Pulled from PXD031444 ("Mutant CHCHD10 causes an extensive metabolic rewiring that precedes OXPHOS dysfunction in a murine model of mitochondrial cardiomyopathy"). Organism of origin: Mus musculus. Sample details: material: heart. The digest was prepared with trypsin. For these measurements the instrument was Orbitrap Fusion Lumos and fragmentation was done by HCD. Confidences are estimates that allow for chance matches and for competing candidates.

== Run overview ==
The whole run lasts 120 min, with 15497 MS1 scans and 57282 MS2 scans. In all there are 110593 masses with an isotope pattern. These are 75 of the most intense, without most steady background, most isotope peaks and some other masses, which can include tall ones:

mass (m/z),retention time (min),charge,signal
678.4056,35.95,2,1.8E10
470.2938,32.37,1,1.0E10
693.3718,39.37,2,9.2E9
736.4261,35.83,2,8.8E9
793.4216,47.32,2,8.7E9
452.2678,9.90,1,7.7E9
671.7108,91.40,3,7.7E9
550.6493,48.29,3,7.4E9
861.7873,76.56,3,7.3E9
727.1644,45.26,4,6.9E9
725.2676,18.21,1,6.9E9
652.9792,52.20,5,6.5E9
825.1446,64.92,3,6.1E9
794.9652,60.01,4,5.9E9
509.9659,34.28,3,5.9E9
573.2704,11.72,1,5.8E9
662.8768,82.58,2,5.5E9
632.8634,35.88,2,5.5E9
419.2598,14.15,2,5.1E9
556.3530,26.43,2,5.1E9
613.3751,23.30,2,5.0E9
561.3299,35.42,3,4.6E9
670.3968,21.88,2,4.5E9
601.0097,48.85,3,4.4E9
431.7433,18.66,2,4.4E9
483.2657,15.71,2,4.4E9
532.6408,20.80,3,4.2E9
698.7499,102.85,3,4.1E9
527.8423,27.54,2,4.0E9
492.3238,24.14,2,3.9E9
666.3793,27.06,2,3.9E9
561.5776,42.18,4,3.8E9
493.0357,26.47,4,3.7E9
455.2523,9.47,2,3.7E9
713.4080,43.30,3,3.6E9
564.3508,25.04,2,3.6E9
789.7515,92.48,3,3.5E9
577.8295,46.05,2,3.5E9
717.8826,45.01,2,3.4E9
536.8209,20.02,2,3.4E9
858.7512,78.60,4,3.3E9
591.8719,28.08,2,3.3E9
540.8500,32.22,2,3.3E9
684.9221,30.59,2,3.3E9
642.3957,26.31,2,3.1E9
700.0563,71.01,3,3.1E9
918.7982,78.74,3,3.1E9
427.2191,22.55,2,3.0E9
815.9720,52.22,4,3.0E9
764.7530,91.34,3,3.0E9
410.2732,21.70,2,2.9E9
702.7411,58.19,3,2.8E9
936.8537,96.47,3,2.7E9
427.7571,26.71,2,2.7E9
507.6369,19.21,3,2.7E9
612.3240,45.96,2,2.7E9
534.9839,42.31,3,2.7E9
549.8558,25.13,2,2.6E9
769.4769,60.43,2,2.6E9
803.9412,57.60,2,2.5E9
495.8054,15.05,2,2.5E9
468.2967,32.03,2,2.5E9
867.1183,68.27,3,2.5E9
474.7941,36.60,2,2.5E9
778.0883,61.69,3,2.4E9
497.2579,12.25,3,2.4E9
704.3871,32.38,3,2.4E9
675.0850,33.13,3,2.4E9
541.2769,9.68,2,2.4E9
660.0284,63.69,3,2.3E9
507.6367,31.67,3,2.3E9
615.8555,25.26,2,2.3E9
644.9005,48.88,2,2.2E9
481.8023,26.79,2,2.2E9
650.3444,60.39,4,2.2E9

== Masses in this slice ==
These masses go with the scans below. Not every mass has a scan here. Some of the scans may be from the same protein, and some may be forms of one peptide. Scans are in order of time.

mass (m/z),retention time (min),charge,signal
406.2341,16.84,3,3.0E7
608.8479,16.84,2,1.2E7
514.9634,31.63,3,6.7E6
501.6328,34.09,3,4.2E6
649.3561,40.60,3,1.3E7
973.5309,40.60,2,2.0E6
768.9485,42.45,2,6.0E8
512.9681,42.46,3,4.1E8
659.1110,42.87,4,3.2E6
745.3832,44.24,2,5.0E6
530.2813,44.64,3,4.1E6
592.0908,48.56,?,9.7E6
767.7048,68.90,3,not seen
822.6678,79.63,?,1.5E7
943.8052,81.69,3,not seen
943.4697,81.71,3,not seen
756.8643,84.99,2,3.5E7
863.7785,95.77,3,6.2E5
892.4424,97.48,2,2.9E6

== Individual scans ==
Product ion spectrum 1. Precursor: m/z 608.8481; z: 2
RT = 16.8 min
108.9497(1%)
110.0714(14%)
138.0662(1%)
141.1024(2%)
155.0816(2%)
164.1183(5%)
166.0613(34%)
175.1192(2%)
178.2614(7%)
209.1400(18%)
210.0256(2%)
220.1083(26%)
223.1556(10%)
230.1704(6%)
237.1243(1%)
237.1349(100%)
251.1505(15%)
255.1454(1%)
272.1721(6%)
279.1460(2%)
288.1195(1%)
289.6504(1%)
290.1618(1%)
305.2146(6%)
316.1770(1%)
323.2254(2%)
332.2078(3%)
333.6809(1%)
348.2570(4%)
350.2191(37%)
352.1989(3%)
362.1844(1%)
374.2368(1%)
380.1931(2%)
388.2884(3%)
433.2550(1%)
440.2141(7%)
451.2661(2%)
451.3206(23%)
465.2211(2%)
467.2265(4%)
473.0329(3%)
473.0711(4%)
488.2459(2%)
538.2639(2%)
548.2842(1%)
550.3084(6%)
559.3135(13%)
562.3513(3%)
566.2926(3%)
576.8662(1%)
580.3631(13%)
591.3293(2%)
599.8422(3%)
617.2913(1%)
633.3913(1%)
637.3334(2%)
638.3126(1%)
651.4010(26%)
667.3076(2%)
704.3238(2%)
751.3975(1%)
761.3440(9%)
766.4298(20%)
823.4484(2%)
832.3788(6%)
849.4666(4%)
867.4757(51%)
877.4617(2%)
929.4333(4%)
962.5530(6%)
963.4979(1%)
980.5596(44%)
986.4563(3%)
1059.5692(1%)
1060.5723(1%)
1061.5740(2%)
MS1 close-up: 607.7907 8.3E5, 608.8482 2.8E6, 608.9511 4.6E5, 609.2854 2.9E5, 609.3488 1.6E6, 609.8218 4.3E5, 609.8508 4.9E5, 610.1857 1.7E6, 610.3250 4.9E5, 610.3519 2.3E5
Possible peptides:
#1 VHLTDAEK[TMTpro] (0.99)
Matched peaks: Imm-H (110.0714); a2 (209.1400); internal-HL-CO (223.1556); b2 (237.1349); internal-HL (251.1505); internal-TDA (288.1195); tag ion (305.2146); b3-H2O (332.2078); b3 (350.2191); internal-HLT (352.1989); b4-H2O (433.2550); b4 (451.2661); y1 (451.3206); internal-HLTD (467.2265); b5-H2O (548.2842); y7-H2O++ (550.3084); y7++ (559.3135); y2-H2O (562.3513); b5 (566.2926); y2 (580.3631); precursor-H2O++ (599.8422); y3-H2O (633.3913); b6 (637.3334); y3 (651.4010); y4 (766.4298); y5-H2O (849.4666); y5 (867.4757); y6-H2O (962.5530); y6 (980.5596)

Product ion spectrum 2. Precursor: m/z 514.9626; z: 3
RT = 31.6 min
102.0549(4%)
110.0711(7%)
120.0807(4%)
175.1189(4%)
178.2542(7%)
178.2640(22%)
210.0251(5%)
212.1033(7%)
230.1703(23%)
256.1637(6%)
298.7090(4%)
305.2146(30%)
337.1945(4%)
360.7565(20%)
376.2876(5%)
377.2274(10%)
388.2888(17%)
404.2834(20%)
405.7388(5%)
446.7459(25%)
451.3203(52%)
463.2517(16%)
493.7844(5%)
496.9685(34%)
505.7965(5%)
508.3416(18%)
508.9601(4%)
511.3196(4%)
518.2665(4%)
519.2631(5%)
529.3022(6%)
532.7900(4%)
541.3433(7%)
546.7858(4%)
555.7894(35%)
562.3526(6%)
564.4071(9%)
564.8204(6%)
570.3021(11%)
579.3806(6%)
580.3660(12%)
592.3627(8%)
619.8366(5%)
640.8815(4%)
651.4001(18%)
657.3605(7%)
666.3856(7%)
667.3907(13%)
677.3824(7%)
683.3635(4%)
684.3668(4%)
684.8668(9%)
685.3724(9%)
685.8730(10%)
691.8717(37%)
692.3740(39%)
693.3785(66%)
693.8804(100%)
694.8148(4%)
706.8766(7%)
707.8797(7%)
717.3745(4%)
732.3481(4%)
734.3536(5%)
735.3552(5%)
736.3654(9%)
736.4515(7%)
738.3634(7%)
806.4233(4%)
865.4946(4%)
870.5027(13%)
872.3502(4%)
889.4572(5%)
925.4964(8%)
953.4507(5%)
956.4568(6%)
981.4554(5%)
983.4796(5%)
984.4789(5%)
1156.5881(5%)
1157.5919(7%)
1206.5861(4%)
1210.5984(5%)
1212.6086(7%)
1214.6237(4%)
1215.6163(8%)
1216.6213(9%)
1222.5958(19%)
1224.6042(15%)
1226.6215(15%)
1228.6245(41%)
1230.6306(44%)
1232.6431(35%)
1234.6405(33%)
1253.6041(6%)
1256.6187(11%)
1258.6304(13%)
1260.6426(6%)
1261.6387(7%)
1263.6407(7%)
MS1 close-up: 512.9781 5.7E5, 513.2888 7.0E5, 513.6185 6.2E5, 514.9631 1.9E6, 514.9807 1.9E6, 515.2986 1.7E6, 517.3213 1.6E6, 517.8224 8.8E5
Possible peptides:
#1 [TMTpro]-VHLTDAEK[TMTpro] with a sodium ion in place of a proton (+21.982 Da) (unlocalised) (0.40)
Matched peaks: Imm-E (102.0549); Imm-H (110.0711); tag ion (305.2146); a1 (376.2876); b1 (404.2834); b5++ (446.7459); y1 (451.3203); precursor-H2O+++ (508.9601); b2 (541.3433); b7++ (546.7858); y2-H2O (562.3526); y7++ (570.3021); y2 (580.3660); y3 (651.4001); y5 (889.4572)

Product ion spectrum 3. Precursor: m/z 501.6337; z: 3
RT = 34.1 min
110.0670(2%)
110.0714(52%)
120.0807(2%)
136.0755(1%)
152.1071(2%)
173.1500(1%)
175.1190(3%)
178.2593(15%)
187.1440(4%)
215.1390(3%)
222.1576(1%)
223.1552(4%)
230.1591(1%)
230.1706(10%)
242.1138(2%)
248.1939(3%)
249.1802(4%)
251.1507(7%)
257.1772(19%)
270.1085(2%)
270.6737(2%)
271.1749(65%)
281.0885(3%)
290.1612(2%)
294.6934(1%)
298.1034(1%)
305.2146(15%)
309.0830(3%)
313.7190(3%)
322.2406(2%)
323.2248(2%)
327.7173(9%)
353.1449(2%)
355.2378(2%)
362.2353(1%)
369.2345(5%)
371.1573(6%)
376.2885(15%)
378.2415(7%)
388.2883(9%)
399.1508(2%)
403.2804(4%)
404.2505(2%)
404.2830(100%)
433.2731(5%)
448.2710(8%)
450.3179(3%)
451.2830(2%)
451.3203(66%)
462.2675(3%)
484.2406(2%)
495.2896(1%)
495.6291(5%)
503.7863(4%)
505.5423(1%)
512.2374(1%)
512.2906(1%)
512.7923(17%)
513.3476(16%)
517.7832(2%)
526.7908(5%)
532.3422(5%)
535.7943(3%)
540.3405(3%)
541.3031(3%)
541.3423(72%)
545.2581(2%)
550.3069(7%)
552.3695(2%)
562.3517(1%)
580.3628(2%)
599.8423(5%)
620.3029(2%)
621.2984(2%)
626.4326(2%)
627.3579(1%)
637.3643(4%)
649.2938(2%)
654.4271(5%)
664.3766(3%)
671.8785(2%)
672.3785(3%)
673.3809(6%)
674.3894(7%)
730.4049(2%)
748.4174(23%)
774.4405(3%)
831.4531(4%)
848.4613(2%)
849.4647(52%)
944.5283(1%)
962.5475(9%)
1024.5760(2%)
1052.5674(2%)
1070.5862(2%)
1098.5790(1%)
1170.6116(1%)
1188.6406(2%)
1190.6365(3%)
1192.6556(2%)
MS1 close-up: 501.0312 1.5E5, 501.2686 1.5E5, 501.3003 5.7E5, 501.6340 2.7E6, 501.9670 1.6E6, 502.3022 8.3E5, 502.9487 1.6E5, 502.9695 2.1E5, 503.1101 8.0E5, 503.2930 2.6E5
Possible peptides:
#1 [TMTpro]-VHLTD[Dehydrated]AEK[TMTpro] (0.85)
Matched peaks: Imm-H (110.0714); internal-LT-CO (187.1440); internal-LT (215.1390); internal-HL-CO (223.1552); internal-HL (251.1507); internal-TD[Dehydrated]A (270.1085); b2++ (271.1749); internal-D[Dehydrated]AE (298.1034); tag ion (305.2146); b3++ (327.7173); b4-H2O++ (369.2345); a1 (376.2885); b4++ (378.2415); internal-TD[Dehydrated]AE (399.1508); b1 (404.2830); y1 (451.3203); b6++ (462.2675); precursor-H2O+++ (495.6291); a2 (513.3476); b7-H2O++ (517.7832); b7++ (526.7908); y7-H2O++ (541.3031); b2 (541.3423); y7++ (550.3069); y2-H2O (562.3517); y2 (580.3628); a3 (626.4326); b3 (654.4271); y4-H2O (730.4049); y4 (748.4174); y5-H2O (831.4531); y5 (849.4647); y6 (962.5475); a7 (1024.5760); b7 (1052.5674)

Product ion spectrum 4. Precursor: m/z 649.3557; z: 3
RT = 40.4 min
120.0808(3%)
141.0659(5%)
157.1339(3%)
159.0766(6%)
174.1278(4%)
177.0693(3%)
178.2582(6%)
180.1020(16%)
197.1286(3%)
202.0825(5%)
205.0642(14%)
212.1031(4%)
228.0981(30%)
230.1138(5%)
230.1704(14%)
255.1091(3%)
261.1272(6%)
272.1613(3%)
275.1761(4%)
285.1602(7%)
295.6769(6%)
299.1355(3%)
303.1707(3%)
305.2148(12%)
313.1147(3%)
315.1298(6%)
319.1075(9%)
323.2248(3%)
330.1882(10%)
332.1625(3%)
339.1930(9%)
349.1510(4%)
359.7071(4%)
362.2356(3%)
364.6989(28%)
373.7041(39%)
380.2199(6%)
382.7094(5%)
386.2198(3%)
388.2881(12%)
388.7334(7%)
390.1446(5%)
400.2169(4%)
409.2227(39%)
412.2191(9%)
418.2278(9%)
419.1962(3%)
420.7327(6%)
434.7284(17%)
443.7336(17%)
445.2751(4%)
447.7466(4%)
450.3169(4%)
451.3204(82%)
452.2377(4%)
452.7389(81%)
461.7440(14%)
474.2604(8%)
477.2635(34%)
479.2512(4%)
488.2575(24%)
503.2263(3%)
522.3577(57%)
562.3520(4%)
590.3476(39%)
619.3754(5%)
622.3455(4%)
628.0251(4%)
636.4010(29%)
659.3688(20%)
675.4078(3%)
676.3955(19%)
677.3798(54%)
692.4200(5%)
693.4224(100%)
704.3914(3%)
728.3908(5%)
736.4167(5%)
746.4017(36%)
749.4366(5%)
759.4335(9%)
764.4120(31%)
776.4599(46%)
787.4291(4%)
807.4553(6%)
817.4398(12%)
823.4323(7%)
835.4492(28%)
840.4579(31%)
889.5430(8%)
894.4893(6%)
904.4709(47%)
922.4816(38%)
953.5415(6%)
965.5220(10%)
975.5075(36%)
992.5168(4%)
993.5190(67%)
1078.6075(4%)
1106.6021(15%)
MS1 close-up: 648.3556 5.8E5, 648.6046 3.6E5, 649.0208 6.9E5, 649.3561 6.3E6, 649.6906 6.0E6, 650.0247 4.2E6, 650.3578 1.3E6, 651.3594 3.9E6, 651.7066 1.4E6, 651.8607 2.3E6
Possible peptides:
#1 [TMTpro]-GDLSSASAIM[Oxidation]GNAK[TMTpro] (0.99)
Matched peaks: internal-SA-H2O (141.0659); internal-SA (159.0766); internal-M[Oxidation]G-CO (177.0693); internal-M[Oxidation]G (205.0642); internal-ASA-H2O (212.1031); internal-ASA (230.1138); internal-IM[Oxidation] (261.1272); internal-SAI (272.1613); tag ion (305.2148); internal-M[Oxidation]GN (319.1075); internal-AIM[Oxidation] (332.1625); b1 (362.2356); y5-CH4SO++ (388.7334); internal-M[Oxidation]GNA (390.1446); y5-NH3++ (412.2191); internal-SAIM[Oxidation] (419.1962); y5++ (420.7327); y1 (451.3204); b2 (477.2635); y2 (522.3577); a3 (562.3520); b3 (590.3476); y3-NH3 (619.3754); precursor-CH4SO+++ (628.0251); y3 (636.4010); b4-H2O (659.3688); y4-H2O (675.4078); y4-NH3 (676.3955); b4 (677.3798); y4 (693.4224); a5 (736.4167); b5-H2O (746.4017); b5 (764.4120); y5-CH4SO (776.4599); a6 (807.4553); b6-H2O (817.4398); y5-NH3 (823.4323); b6 (835.4492); y5 (840.4579); y6-CH4SO (889.5430); a7 (894.4893); b7-H2O (904.4709); b7 (922.4816); y6 (953.5415); a8 (965.5220); b8-H2O (975.5075); b8 (993.5190); a9 (1078.6075); b9 (1106.6021)

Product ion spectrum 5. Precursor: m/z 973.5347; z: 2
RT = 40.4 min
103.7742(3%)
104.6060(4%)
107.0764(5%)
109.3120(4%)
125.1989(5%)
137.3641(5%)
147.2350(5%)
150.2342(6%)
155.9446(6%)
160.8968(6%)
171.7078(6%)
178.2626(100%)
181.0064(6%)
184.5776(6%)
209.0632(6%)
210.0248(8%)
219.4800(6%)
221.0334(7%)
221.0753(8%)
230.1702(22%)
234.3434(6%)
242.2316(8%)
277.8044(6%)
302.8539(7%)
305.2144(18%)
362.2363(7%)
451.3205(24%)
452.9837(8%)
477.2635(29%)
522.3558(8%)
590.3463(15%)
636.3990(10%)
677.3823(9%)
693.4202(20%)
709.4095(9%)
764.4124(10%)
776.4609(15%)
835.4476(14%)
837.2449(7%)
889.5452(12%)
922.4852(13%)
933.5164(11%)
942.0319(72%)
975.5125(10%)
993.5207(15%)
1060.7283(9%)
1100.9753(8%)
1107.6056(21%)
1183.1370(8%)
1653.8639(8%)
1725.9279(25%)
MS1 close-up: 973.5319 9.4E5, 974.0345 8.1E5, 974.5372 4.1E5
The same neutral mass as scan 4, in a different charge state and at about the same time. The peaks in common include scan 4's b5, b6, b7, b8, y1, y2, y3 and y4.
Possible peptides:
#1 [TMTpro]-GDLSSASAIM[Oxidation]GNAK[TMTpro] (0.99)
Matched peaks: tag ion (305.2144); b1 (362.2363); y1 (451.3205); b2 (477.2635); y2 (522.3558); b3 (590.3463); y3 (636.3990); b4 (677.3823); y4 (693.4202); b5 (764.4124); y5-CH4SO (776.4609); b6 (835.4476); y6-CH4SO (889.5452); b7 (922.4852); b8-H2O (975.5125); b8 (993.5207)

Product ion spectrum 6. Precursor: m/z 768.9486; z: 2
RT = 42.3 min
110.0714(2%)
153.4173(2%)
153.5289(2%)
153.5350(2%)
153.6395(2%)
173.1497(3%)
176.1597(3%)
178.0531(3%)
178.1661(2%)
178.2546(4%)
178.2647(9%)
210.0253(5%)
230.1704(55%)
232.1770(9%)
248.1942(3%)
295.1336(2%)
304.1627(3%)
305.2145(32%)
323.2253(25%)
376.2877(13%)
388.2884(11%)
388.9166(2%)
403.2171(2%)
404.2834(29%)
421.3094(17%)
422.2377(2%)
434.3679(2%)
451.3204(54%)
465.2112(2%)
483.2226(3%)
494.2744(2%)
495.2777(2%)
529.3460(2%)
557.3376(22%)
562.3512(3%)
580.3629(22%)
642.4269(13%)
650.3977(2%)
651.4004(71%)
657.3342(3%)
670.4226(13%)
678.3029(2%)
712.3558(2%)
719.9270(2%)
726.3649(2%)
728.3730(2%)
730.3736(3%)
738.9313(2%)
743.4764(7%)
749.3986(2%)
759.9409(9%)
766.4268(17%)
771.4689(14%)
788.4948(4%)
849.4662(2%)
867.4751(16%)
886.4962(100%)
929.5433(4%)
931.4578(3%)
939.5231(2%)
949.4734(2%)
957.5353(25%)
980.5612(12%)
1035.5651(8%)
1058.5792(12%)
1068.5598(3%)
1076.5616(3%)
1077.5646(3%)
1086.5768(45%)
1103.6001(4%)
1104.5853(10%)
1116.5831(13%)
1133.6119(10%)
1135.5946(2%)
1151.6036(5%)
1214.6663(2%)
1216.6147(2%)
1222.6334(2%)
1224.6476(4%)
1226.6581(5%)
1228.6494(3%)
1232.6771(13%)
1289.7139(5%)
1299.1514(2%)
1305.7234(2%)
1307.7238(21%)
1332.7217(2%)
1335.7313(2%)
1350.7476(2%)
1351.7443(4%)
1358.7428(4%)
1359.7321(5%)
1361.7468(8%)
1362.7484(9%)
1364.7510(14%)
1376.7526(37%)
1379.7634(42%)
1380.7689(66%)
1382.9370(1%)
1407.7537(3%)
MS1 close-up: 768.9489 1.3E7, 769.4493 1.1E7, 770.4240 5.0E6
Against scan 1, the neutral mass is about 320.20 Da heavier. The peaks in common include scan 1's y1, y2, y3, y4, y5 and y6. Shifted by that mass: scan 1's b2 to 557.3376, b3 to 670.4226, b4 to 771.4689, b5 to 886.4962, b6 to 957.5353.
Possible peptides:
#1 [TMTpro]-VH[Oxidation]LTDAEK[TMTpro] (0.90)
Matched peaks: Imm-H (110.0714); tag ion (305.2145); a1 (376.2877); b1 (404.2834); y1 (451.3204); internal-H[Oxidation]LTD (483.2226); a2 (529.3460); b2 (557.3376); y2-H2O (562.3512); y2 (580.3629); a3 (642.4269); y3 (651.4004); b3 (670.4226); a4 (743.4764); y4-NH3 (749.3986); precursor-H2O++ (759.9409); y4 (766.4268); b4 (771.4689); y5-H2O (849.4662); y5 (867.4751); b5 (886.4962); a6 (929.5433); b6-H2O (939.5231); b6 (957.5353); y6 (980.5612); a7 (1058.5792); b7-H2O (1068.5598); b7 (1086.5768); y7-NH3 (1116.5831); y7 (1133.6119)

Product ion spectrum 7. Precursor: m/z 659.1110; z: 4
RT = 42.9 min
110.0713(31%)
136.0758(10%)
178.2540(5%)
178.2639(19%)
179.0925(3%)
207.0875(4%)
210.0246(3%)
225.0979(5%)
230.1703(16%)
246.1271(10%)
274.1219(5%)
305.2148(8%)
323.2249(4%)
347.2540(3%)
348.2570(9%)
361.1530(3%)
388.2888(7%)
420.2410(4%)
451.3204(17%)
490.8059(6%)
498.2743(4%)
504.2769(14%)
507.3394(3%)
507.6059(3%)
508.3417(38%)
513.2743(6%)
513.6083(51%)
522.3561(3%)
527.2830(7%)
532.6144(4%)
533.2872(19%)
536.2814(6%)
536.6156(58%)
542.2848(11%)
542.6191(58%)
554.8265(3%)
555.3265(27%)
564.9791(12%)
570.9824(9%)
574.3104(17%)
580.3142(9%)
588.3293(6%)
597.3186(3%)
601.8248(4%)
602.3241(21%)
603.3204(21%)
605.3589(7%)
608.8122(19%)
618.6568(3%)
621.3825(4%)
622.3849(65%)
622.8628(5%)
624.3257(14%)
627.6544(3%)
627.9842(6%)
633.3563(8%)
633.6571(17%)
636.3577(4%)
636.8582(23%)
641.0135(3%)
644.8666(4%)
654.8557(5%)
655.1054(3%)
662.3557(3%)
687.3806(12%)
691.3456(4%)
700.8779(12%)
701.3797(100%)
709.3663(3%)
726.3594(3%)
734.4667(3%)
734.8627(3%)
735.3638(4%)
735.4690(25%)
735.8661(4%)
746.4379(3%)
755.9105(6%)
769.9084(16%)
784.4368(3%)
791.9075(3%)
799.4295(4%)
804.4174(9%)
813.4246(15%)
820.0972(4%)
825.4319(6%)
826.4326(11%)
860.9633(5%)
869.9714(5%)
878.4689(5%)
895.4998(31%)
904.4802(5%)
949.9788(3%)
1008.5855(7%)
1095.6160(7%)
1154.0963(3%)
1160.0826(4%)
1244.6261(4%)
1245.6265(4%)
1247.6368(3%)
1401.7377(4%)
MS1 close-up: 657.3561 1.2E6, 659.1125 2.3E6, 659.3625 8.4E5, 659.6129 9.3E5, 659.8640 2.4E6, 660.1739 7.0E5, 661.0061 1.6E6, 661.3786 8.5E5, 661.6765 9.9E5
Possible peptides:
#1 [TMTpro]-DK[TMTpro]QEYEHSIC[Carbamidomethyl]INGK[TMTpro] (0.99)
Matched peaks: Imm-H (110.0713); Imm-Y (136.0758); internal-HS-H2O (207.0875); internal-HS (225.0979); internal-IC[Carbamidomethyl]-CO (246.1271); internal-IC[Carbamidomethyl] (274.1219); tag ion (305.2148); internal-SIC[Carbamidomethyl] (361.1530); b1 (420.2410); y1 (451.3204); b3++ (490.8059); y2 (508.3417); b7+++ (513.6083); b8+++ (542.6191); b4++ (555.3265); b9+++ (580.3142); y3-NH3 (605.3589); y3 (622.3849); b10+++ (633.6571); b5++ (636.8582); precursor-NH3++++ (654.8557); precursor-NH3++++ M+1 (655.1054); b6++ (701.3797); b12+++ (709.3663); y4 (735.4690); b7++ (769.9084); b8-H2O++ (804.4174); b8++ (813.4246); b9-H2O++ (860.9633); b9++ (869.9714); y5-NH3 (878.4689); y5 (895.4998); b10++ (949.9788); y6 (1008.5855); y7 (1095.6160)

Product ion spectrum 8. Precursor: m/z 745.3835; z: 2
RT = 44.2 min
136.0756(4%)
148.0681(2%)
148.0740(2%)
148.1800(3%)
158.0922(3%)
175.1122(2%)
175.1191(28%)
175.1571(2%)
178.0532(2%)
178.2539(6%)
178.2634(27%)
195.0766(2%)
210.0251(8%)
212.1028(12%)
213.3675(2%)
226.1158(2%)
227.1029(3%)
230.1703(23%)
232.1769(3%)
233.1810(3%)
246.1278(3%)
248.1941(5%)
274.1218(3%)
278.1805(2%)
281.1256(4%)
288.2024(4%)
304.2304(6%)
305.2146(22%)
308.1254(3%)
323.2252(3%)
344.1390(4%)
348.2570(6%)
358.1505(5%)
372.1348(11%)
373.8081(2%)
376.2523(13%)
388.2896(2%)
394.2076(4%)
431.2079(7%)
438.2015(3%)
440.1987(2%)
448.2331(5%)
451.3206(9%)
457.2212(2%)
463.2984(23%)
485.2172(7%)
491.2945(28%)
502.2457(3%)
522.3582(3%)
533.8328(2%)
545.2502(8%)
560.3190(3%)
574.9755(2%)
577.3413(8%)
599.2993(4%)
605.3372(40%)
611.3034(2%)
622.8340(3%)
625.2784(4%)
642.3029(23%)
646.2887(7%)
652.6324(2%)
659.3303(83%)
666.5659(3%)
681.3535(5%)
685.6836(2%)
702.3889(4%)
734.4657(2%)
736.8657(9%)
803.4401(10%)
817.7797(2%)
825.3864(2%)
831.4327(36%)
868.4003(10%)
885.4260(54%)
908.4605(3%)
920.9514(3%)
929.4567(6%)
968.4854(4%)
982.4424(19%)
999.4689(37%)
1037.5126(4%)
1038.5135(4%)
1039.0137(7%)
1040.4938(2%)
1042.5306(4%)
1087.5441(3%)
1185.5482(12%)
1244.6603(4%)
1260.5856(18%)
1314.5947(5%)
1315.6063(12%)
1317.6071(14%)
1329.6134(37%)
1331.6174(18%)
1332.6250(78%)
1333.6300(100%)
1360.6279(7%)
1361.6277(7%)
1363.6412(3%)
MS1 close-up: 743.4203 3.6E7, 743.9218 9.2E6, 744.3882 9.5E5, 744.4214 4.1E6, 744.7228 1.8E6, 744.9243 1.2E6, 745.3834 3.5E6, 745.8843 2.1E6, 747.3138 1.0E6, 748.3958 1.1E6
Possible peptides:
#1 [TMTpro]-WNPEPNC[Carbamidomethyl]IR (0.99)
Matched peaks: y1-NH3 (158.0922); y1 (175.1191); internal-NP (212.1028); internal-PE (227.1029); internal-C[Carbamidomethyl]I-CO (246.1278); internal-C[Carbamidomethyl]I (274.1218); y2 (288.2024); tag ion (305.2146); internal-PNC[Carbamidomethyl] (372.1348); y3-NH3 (431.2079); internal-NPEP (438.2015); y3 (448.2331); a1 (463.2984); internal-PNC[Carbamidomethyl]I (485.2172); b1 (491.2945); y4-NH3 (545.2502); a2 (577.3413); b2 (605.3372); y5-NH3 (642.3029); y5 (659.3303); b3 (702.3889); precursor-NH3++ (736.8657); a4 (803.4401); b4 (831.4327); y7-NH3 (868.4003); y7 (885.4260); y8-NH3 (982.4424); y8 (999.4689); b6 (1042.5306)

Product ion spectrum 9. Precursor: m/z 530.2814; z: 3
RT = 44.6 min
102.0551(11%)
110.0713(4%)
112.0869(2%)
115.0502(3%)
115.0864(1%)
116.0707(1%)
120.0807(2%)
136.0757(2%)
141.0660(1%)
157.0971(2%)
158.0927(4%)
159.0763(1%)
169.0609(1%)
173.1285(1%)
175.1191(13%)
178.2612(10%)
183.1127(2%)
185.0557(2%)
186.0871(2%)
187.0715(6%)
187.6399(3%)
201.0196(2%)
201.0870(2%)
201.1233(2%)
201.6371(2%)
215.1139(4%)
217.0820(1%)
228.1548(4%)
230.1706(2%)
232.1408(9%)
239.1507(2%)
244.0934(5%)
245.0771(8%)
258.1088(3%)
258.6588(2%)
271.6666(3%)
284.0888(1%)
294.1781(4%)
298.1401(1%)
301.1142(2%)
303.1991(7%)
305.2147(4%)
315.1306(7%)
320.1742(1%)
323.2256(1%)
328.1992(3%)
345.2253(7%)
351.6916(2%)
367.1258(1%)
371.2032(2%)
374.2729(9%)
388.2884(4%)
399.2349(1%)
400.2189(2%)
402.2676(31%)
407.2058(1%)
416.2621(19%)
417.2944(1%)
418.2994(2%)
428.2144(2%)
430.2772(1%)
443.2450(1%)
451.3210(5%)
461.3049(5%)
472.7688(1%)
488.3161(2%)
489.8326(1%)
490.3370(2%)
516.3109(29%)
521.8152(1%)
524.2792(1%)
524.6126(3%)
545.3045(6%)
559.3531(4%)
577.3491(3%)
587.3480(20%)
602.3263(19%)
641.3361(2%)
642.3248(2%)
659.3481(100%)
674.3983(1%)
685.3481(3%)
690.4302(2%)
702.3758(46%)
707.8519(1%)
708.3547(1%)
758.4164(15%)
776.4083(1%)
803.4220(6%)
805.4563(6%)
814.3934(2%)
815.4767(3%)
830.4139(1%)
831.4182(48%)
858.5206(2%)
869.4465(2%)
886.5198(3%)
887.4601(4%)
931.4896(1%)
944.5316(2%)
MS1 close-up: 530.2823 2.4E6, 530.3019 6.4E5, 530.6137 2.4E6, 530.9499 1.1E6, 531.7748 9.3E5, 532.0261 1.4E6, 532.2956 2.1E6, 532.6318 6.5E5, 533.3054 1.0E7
Possible peptides:
#1 [TMTpro]-VNS[Dehydrated]DEVGGEALGR (0.75)
#2 [TMTpro]-VNSD[Dehydrated]EVGGEALGR (0.10)
Too few site-determining ions to place the modification firmly.
Matched peaks for the first candidate: Imm-E (102.0551); Imm-R-NH3 (112.0869); internal-GG (115.0502); internal-VG (157.0971); y1-NH3 (158.0927); internal-GE-CO (159.0763); internal-GE-H2O (169.0609); y1 (175.1191); internal-S[Dehydrated]D (185.0557); internal-GE (187.0715); internal-EA (201.0870); y2-NH3 (215.1139); internal-DE-CO (217.0820); y2 (232.1408); internal-GGE (244.0934); internal-DE (245.0771); internal-GEA (258.1088); tag ion (305.2147); internal-GGEA (315.1306); y3-NH3 (328.1992); y3 (345.2253); y4-NH3 (399.2349); y4 (416.2621); precursor-H2O+++ (524.2792); y5 (545.3045); a3 (559.3531); b3 (587.3480); y6 (602.3263); y7-H2O (641.3361); y7-NH3 (642.3248); y7 (659.3481); b4-NH3 (685.3481); b4 (702.3758); y8 (758.4164); a5 (803.4220); b5-NH3 (814.3934); b5 (831.4182); y9-H2O (869.4465); y9 (887.4601)

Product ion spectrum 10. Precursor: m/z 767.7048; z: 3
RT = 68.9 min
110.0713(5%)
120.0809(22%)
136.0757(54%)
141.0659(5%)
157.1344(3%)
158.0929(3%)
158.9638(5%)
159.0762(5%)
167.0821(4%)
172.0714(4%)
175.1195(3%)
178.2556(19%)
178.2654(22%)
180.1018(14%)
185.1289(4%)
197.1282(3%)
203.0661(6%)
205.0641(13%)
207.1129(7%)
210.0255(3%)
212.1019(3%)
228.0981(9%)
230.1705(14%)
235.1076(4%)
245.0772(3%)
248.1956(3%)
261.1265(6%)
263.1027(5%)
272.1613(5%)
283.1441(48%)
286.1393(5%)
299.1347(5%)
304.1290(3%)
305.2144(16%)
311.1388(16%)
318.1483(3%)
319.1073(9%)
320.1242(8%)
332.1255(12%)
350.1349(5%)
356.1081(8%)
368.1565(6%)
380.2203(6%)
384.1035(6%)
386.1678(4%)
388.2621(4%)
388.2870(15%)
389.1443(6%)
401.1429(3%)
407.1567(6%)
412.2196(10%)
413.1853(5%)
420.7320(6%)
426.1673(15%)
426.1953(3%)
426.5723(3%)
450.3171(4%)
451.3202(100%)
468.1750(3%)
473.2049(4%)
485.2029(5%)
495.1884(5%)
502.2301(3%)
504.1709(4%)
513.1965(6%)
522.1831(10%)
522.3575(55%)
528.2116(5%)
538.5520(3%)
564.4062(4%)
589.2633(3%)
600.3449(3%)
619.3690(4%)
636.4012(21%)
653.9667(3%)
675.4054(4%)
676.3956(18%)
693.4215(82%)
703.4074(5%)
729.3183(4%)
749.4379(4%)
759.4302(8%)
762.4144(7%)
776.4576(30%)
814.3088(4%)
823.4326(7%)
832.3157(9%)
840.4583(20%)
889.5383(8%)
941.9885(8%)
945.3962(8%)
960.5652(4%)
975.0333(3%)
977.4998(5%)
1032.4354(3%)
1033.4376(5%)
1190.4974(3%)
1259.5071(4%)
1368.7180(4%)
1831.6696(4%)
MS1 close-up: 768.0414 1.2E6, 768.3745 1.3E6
Relative to scan 5, this peptide measures about 355.04 Da heavier. The peaks in common include that scan's y1, y2, y3 and y4. Shifted by that mass: that scan's b2 to 832.3157 (b7 here), b3 to 945.3962 (b8 here), b4 to 1032.4354 (b9 here), b6 to 1190.4974 (b11 here).
Possible peptides:
#1 YFDSFGDLSSASAIM[Oxidation]GNAK[TMTpro] (0.99)
Matched peaks: Imm-F (120.0809); Imm-Y (136.0757); internal-SA-H2O (141.0659); internal-AI-CO (157.1344); internal-SA (159.0762); internal-GN (172.0714); internal-AI (185.1289); internal-DS (203.0661); internal-M[Oxidation]G (205.0641); internal-SF-CO (207.1129); internal-SF (235.1076); internal-IM[Oxidation] (261.1265); internal-FD (263.1027); internal-SAI (272.1613); a2 (283.1441); internal-GDL (286.1393); tag ion (305.2144); b2 (311.1388); internal-IM[Oxidation]G (318.1483); internal-M[Oxidation]GN (319.1073); internal-FGD (320.1242); internal-FDS-H2O (332.1255); internal-FDS (350.1349); internal-DSFG (407.1567); y5-NH3++ (412.2196); y5++ (420.7320); b3 (426.1673); y1 (451.3202); a4 (485.2029); b4-H2O (495.1884); b4 (513.1965); y2 (522.3575); y3-NH3 (619.3690); y3 (636.4012); y4-NH3 (676.3956); y4 (693.4215); y5-CH4SO (776.4576); b7-H2O (814.3088); y5-NH3 (823.4326); b7 (832.3157); y5 (840.4583); y6-CH4SO (889.5383); b8 (945.3962); b9 (1032.4354); b11 (1190.4974)

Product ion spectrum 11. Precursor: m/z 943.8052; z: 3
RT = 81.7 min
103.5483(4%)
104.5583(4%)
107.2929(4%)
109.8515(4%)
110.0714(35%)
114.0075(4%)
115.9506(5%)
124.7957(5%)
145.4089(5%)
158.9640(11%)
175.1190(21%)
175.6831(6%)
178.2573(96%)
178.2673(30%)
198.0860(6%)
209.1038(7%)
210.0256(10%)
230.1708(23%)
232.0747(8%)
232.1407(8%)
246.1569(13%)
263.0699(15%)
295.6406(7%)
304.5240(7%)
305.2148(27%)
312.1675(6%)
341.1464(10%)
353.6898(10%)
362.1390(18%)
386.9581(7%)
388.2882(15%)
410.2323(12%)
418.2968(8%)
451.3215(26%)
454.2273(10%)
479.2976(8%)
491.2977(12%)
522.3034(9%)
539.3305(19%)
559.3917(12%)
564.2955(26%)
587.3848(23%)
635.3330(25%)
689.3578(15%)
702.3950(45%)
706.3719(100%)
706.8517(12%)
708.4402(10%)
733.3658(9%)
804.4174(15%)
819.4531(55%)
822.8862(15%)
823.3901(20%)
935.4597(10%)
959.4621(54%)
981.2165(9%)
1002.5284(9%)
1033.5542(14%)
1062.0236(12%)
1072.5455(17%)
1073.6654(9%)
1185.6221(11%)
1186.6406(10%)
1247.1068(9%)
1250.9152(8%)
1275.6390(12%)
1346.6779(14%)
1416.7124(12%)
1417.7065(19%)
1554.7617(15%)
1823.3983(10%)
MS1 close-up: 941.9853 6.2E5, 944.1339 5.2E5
Possible peptides:
#1 [TMTpro]-WSEPPTC[Carbamidomethyl]LHAC[Carbamidomethyl]IIPENIMEAR with an M+1 precursor (0.99)
Matched peaks: Imm-H (110.0714); y1 (175.1190); y2 (246.1569); tag ion (305.2148); internal-PEN (341.1464); internal-IPEN (454.2273); b1 (491.2977); b3-H2O (689.3578); b9++ (706.8517); y6 (733.3658); b4 (804.4174); b13++ (935.4597); y8 (959.4621); b6 (1002.5284); y9 (1072.5455); y10 (1185.6221); b8 (1275.6390); y12 (1416.7124); y12 M+1 (1417.7065)

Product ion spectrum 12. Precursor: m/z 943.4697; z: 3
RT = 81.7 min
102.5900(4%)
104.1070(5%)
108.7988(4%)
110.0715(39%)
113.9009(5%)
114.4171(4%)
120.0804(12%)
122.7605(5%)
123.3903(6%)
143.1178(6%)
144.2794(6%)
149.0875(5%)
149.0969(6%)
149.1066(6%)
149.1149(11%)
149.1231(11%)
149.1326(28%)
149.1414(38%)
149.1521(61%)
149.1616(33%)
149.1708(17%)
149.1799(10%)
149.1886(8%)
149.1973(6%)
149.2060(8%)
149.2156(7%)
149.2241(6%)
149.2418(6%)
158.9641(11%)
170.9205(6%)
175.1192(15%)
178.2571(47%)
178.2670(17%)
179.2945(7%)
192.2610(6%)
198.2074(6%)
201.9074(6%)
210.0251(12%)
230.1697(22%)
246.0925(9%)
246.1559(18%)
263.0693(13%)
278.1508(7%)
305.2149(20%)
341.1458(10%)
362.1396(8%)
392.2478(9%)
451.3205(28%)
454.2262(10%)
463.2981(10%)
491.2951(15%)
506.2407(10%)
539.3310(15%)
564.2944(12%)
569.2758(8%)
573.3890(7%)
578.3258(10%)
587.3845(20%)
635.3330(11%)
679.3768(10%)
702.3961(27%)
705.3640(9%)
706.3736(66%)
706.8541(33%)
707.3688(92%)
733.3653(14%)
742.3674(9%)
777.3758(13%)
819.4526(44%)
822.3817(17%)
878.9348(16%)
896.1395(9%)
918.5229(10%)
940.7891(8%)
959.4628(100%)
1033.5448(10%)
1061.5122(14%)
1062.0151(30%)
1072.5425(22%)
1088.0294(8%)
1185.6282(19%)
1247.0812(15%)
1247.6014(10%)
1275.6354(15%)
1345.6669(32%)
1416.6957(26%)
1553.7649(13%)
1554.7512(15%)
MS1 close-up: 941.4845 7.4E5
Possible peptides:
#1 [TMTpro]-WSEPPTC[Carbamidomethyl]LHAC[Carbamidomethyl]IIPENIMEAR (0.99)
Matched peaks: Imm-H (110.0715); y1 (175.1192); y2 (246.1559); tag ion (305.2149); internal-PEN (341.1458); internal-IPEN (454.2262); a1 (463.2981); b1 (491.2951); y4 (506.2407); internal-PPTC[Carbamidomethyl]L (569.2758); b2 (578.3258); a3 (679.3768); b9++ (706.8541); b3 (707.3688); y6 (733.3653); b10++ (742.3674); y13++ (777.3758); b11++ (822.3817); b12++ (878.9348); y8 (959.4628); y18++ (1061.5122); y18++ M+1 (1062.0151); y9 (1072.5425); y10 (1185.6282); b8 (1275.6354); y11 (1345.6669); y12 (1416.6957); y13 (1553.7649)

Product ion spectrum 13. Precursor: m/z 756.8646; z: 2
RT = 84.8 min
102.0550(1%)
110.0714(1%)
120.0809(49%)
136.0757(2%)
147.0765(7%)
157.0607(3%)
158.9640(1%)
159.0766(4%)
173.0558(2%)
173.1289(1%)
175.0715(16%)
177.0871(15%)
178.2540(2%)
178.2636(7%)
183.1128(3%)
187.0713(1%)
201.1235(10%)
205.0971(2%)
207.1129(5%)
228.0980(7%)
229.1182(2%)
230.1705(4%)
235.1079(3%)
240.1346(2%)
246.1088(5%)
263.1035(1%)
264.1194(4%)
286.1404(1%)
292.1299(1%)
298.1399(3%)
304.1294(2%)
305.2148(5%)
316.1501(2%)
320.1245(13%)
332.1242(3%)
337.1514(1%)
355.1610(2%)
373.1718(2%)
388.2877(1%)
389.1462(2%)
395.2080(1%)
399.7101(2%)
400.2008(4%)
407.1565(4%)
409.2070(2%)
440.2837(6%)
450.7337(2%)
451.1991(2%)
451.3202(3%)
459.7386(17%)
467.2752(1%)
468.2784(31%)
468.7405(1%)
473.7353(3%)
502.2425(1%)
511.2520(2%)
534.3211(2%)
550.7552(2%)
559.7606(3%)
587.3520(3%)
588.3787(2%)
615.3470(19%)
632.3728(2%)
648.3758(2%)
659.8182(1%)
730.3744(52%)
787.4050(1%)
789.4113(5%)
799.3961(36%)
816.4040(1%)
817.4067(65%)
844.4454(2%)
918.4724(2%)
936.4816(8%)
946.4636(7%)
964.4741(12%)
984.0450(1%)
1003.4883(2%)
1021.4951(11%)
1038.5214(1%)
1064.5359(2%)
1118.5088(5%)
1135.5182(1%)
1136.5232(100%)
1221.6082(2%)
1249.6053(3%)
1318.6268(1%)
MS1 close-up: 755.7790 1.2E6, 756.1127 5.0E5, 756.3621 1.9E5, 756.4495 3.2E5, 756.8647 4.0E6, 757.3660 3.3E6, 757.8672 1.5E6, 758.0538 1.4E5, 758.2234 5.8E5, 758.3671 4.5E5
Possible peptides:
#1 [TMTpro]-YFDSFGDLSSA (0.99)
Matched peaks: Imm-F (120.0809); Imm-Y (136.0757); internal-SS-CO (147.0765); internal-SS-H2O (157.0607); y2-H2O (159.0766); internal-GD (173.0558); internal-LS-CO (173.1289); internal-SS (175.0715); y2 (177.0871); internal-LS-H2O (183.1128); internal-LS (201.1235); internal-FG (205.0971); internal-SF-CO (207.1129); internal-DL (229.1182); internal-SF (235.1079); y3-H2O (246.1088); internal-FD (263.1035); y3 (264.1194); internal-GDL (286.1404); internal-SFG (292.1299); internal-DLS-H2O (298.1399); tag ion (305.2148); internal-DLS (316.1501); internal-FGD (320.1245); internal-GDLS (373.1718); internal-DSFG (407.1565); a1 (440.2837); b1 (468.2784); a2 (587.3520); b2 (615.3470); b3 (730.3744); a4 (789.4113); b4-H2O (799.3961); b4 (817.4067); a5 (936.4816); b5-H2O (946.4636); b5 (964.4741); b6-H2O (1003.4883); b6 (1021.4951); b7-H2O (1118.5088); b7 (1136.5232); a8 (1221.6082); b8 (1249.6053); b9-H2O (1318.6268)

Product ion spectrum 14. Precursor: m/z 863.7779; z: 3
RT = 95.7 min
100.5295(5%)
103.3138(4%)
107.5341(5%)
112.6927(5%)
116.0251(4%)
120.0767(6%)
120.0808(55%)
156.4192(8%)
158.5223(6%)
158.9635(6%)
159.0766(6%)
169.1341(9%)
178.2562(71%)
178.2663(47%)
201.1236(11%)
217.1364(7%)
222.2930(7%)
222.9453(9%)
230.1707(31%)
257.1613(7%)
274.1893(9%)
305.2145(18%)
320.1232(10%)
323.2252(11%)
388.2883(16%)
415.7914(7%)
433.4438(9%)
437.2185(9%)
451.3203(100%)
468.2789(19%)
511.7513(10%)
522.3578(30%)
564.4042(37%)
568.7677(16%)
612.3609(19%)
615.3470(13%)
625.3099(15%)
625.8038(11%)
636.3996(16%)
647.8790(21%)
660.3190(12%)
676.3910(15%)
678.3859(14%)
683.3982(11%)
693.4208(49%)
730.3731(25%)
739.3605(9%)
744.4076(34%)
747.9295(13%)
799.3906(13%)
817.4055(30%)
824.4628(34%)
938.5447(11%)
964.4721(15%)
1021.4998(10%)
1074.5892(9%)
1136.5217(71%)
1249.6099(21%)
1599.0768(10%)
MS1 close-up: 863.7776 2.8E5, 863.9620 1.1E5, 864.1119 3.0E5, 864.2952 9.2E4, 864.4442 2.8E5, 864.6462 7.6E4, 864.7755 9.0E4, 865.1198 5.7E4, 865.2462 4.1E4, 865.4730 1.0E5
Against scan 10, this peptide measures about 288.22 Da heavier. The peaks in common include that scan's y1, y2, y3 and y4.
Possible peptides:
#1 [TMTpro]-YFDSFGDLSSASAIMGNAK[TMTpro] (0.99)
Matched peaks: Imm-F (120.0808); internal-SA (159.0766); internal-LS (201.1236); tag ion (305.2145); internal-FGD (320.1232); y1 (451.3203); b1 (468.2789); y2 (522.3578); b2 (615.3470); y3 (636.3996); y4-NH3 (676.3910); y4 (693.4208); b3 (730.3731); b4-H2O (799.3906); b4 (817.4055); y5 (824.4628); b5 (964.4721); b6 (1021.4998); b7 (1136.5217); b8 (1249.6099)

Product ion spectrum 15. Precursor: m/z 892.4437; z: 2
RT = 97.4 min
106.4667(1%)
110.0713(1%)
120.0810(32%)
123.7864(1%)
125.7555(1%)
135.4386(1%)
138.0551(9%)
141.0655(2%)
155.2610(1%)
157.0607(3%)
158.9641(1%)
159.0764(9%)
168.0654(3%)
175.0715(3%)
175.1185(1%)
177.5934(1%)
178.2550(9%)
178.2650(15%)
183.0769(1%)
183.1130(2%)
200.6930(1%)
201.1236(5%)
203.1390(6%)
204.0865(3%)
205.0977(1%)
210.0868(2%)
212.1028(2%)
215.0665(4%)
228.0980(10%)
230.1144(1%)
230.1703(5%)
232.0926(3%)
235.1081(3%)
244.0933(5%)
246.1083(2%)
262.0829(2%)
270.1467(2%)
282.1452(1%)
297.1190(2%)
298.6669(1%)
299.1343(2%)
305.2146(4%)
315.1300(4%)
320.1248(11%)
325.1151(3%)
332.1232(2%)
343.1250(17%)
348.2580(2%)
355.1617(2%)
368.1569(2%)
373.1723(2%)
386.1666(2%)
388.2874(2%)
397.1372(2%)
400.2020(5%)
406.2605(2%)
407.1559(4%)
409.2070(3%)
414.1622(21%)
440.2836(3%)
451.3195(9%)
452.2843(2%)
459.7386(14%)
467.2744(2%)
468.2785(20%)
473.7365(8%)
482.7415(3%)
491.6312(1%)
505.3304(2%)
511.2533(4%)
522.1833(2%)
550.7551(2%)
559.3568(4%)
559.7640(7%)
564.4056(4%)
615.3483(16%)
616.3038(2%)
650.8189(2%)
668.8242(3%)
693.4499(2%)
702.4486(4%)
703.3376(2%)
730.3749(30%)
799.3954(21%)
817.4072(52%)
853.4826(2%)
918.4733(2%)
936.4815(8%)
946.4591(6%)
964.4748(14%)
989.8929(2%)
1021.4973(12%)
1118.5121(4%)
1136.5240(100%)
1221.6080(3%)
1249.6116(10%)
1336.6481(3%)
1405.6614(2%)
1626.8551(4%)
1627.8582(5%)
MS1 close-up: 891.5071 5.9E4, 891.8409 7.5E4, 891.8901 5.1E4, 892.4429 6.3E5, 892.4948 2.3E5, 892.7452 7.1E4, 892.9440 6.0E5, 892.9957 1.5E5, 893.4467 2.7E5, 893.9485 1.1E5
Against scan 13, the neutral mass is about 271.16 Da heavier. Shared peaks include scan 13's b1, b2, b3, b4, b5, b6, b7 and b8.
Possible peptides:
#1 [TMTpro]-YFDSFGDLSSASAI (0.99)
Matched peaks: Imm-F (120.0810); internal-SA-H2O (141.0655); internal-SS-H2O (157.0607); internal-SA (159.0764); internal-SS (175.0715); internal-LS-H2O (183.1130); internal-LS (201.1236); y2 (203.1390); internal-FG (205.0977); internal-ASA-H2O (212.1028); internal-SSA-H2O (228.0980); internal-ASA (230.1144); internal-SF (235.1081); internal-SSA (246.1083); tag ion (305.2146); internal-FGD (320.1248); internal-GDLS (373.1723); internal-DSFG (407.1559); a1 (440.2836); b1 (468.2785); b2 (615.3483); b3 (730.3749); b4-H2O (799.3954); b4 (817.4072); a5 (936.4815); b5-H2O (946.4591); b5 (964.4748); b6 (1021.4973); b7-H2O (1118.5121); b7 (1136.5240); a8 (1221.6080); b8 (1249.6116); b9 (1336.6481); b10-H2O (1405.6614)

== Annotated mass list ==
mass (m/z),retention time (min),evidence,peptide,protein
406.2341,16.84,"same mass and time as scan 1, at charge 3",VHLTDAEK[TMTpro],Hbb-b1 (or a close relative)
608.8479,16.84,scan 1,VHLTDAEK[TMTpro],Hbb-b1 (or a close relative)
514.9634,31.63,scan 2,"[TMTpro]-VHLTDAEK[TMTpro] and a sodium ion in place of a proton (+21.982 Da), position not fixed by the fragments (only a guess)","Hbb-b1 (or a close relative), if the peptide is right"
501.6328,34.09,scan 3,[TMTpro]-VHLTD[Dehydrated]AEK[TMTpro],Hbb-b1 (or a close relative)
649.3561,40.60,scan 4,[TMTpro]-GDLSSASAIM[Oxidation]GNAK[TMTpro],Hbb-b1 (or a close relative)
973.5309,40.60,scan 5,[TMTpro]-GDLSSASAIM[Oxidation]GNAK[TMTpro],Hbb-b1 (or a close relative)
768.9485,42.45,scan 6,[TMTpro]-VH[Oxidation]LTDAEK[TMTpro],Hbb-b1 (or a close relative)
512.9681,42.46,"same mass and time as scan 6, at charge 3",[TMTpro]-VH[Oxidation]LTDAEK[TMTpro],Hbb-b1 (or a close relative)
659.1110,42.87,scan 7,[TMTpro]-DK[TMTpro]QEYEHSIC[Carbamidomethyl]INGK[TMTpro],Cfhr4
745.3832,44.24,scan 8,[TMTpro]-WNPEPNC[Carbamidomethyl]IR,Cfhr4
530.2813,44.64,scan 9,[TMTpro]-VNS[Dehydrated]DEVGGEALGR (site uncertain),Hbb-b1 (or a close relative)
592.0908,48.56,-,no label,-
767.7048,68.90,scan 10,YFDSFGDLSSASAIM[Oxidation]GNAK[TMTpro],Hbb-b1 (or a close relative)
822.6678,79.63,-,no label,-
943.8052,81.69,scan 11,[TMTpro]-WSEPPTC[Carbamidomethyl]LHAC[Carbamidomethyl]IIPENIMEAR with an M+1 precursor,Cfhr4
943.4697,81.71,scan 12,[TMTpro]-WSEPPTC[Carbamidomethyl]LHAC[Carbamidomethyl]IIPENIMEAR,Cfhr4
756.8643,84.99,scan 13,[TMTpro]-YFDSFGDLSSA,Hbb-b1 (or a close relative)
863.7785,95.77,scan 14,[TMTpro]-YFDSFGDLSSASAIMGNAK[TMTpro],Hbb-b1 (or a close relative)
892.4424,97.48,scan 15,[TMTpro]-YFDSFGDLSSASAI,Hbb-b1 (or a close relative)

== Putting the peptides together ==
- Scans 1, 3, 4, 5, 6, 9, 10, 13, 14 and 15: 6 peptides of Hemoglobin subunit beta-1 (Hbb-b1, P02088). These scans cover residues 2-9, 19-31 and 42-60 of its 147 residues. 3 of the peptides could also come from a close relative. Scan 2 may belong here too.
- Scans 7, 8, 11 and 12: 3 peptides of Complement factor H-related protein C (Cfhr4, Q0KHD3). These scans cover residues 486-508 and 807-827 of its 879 residues.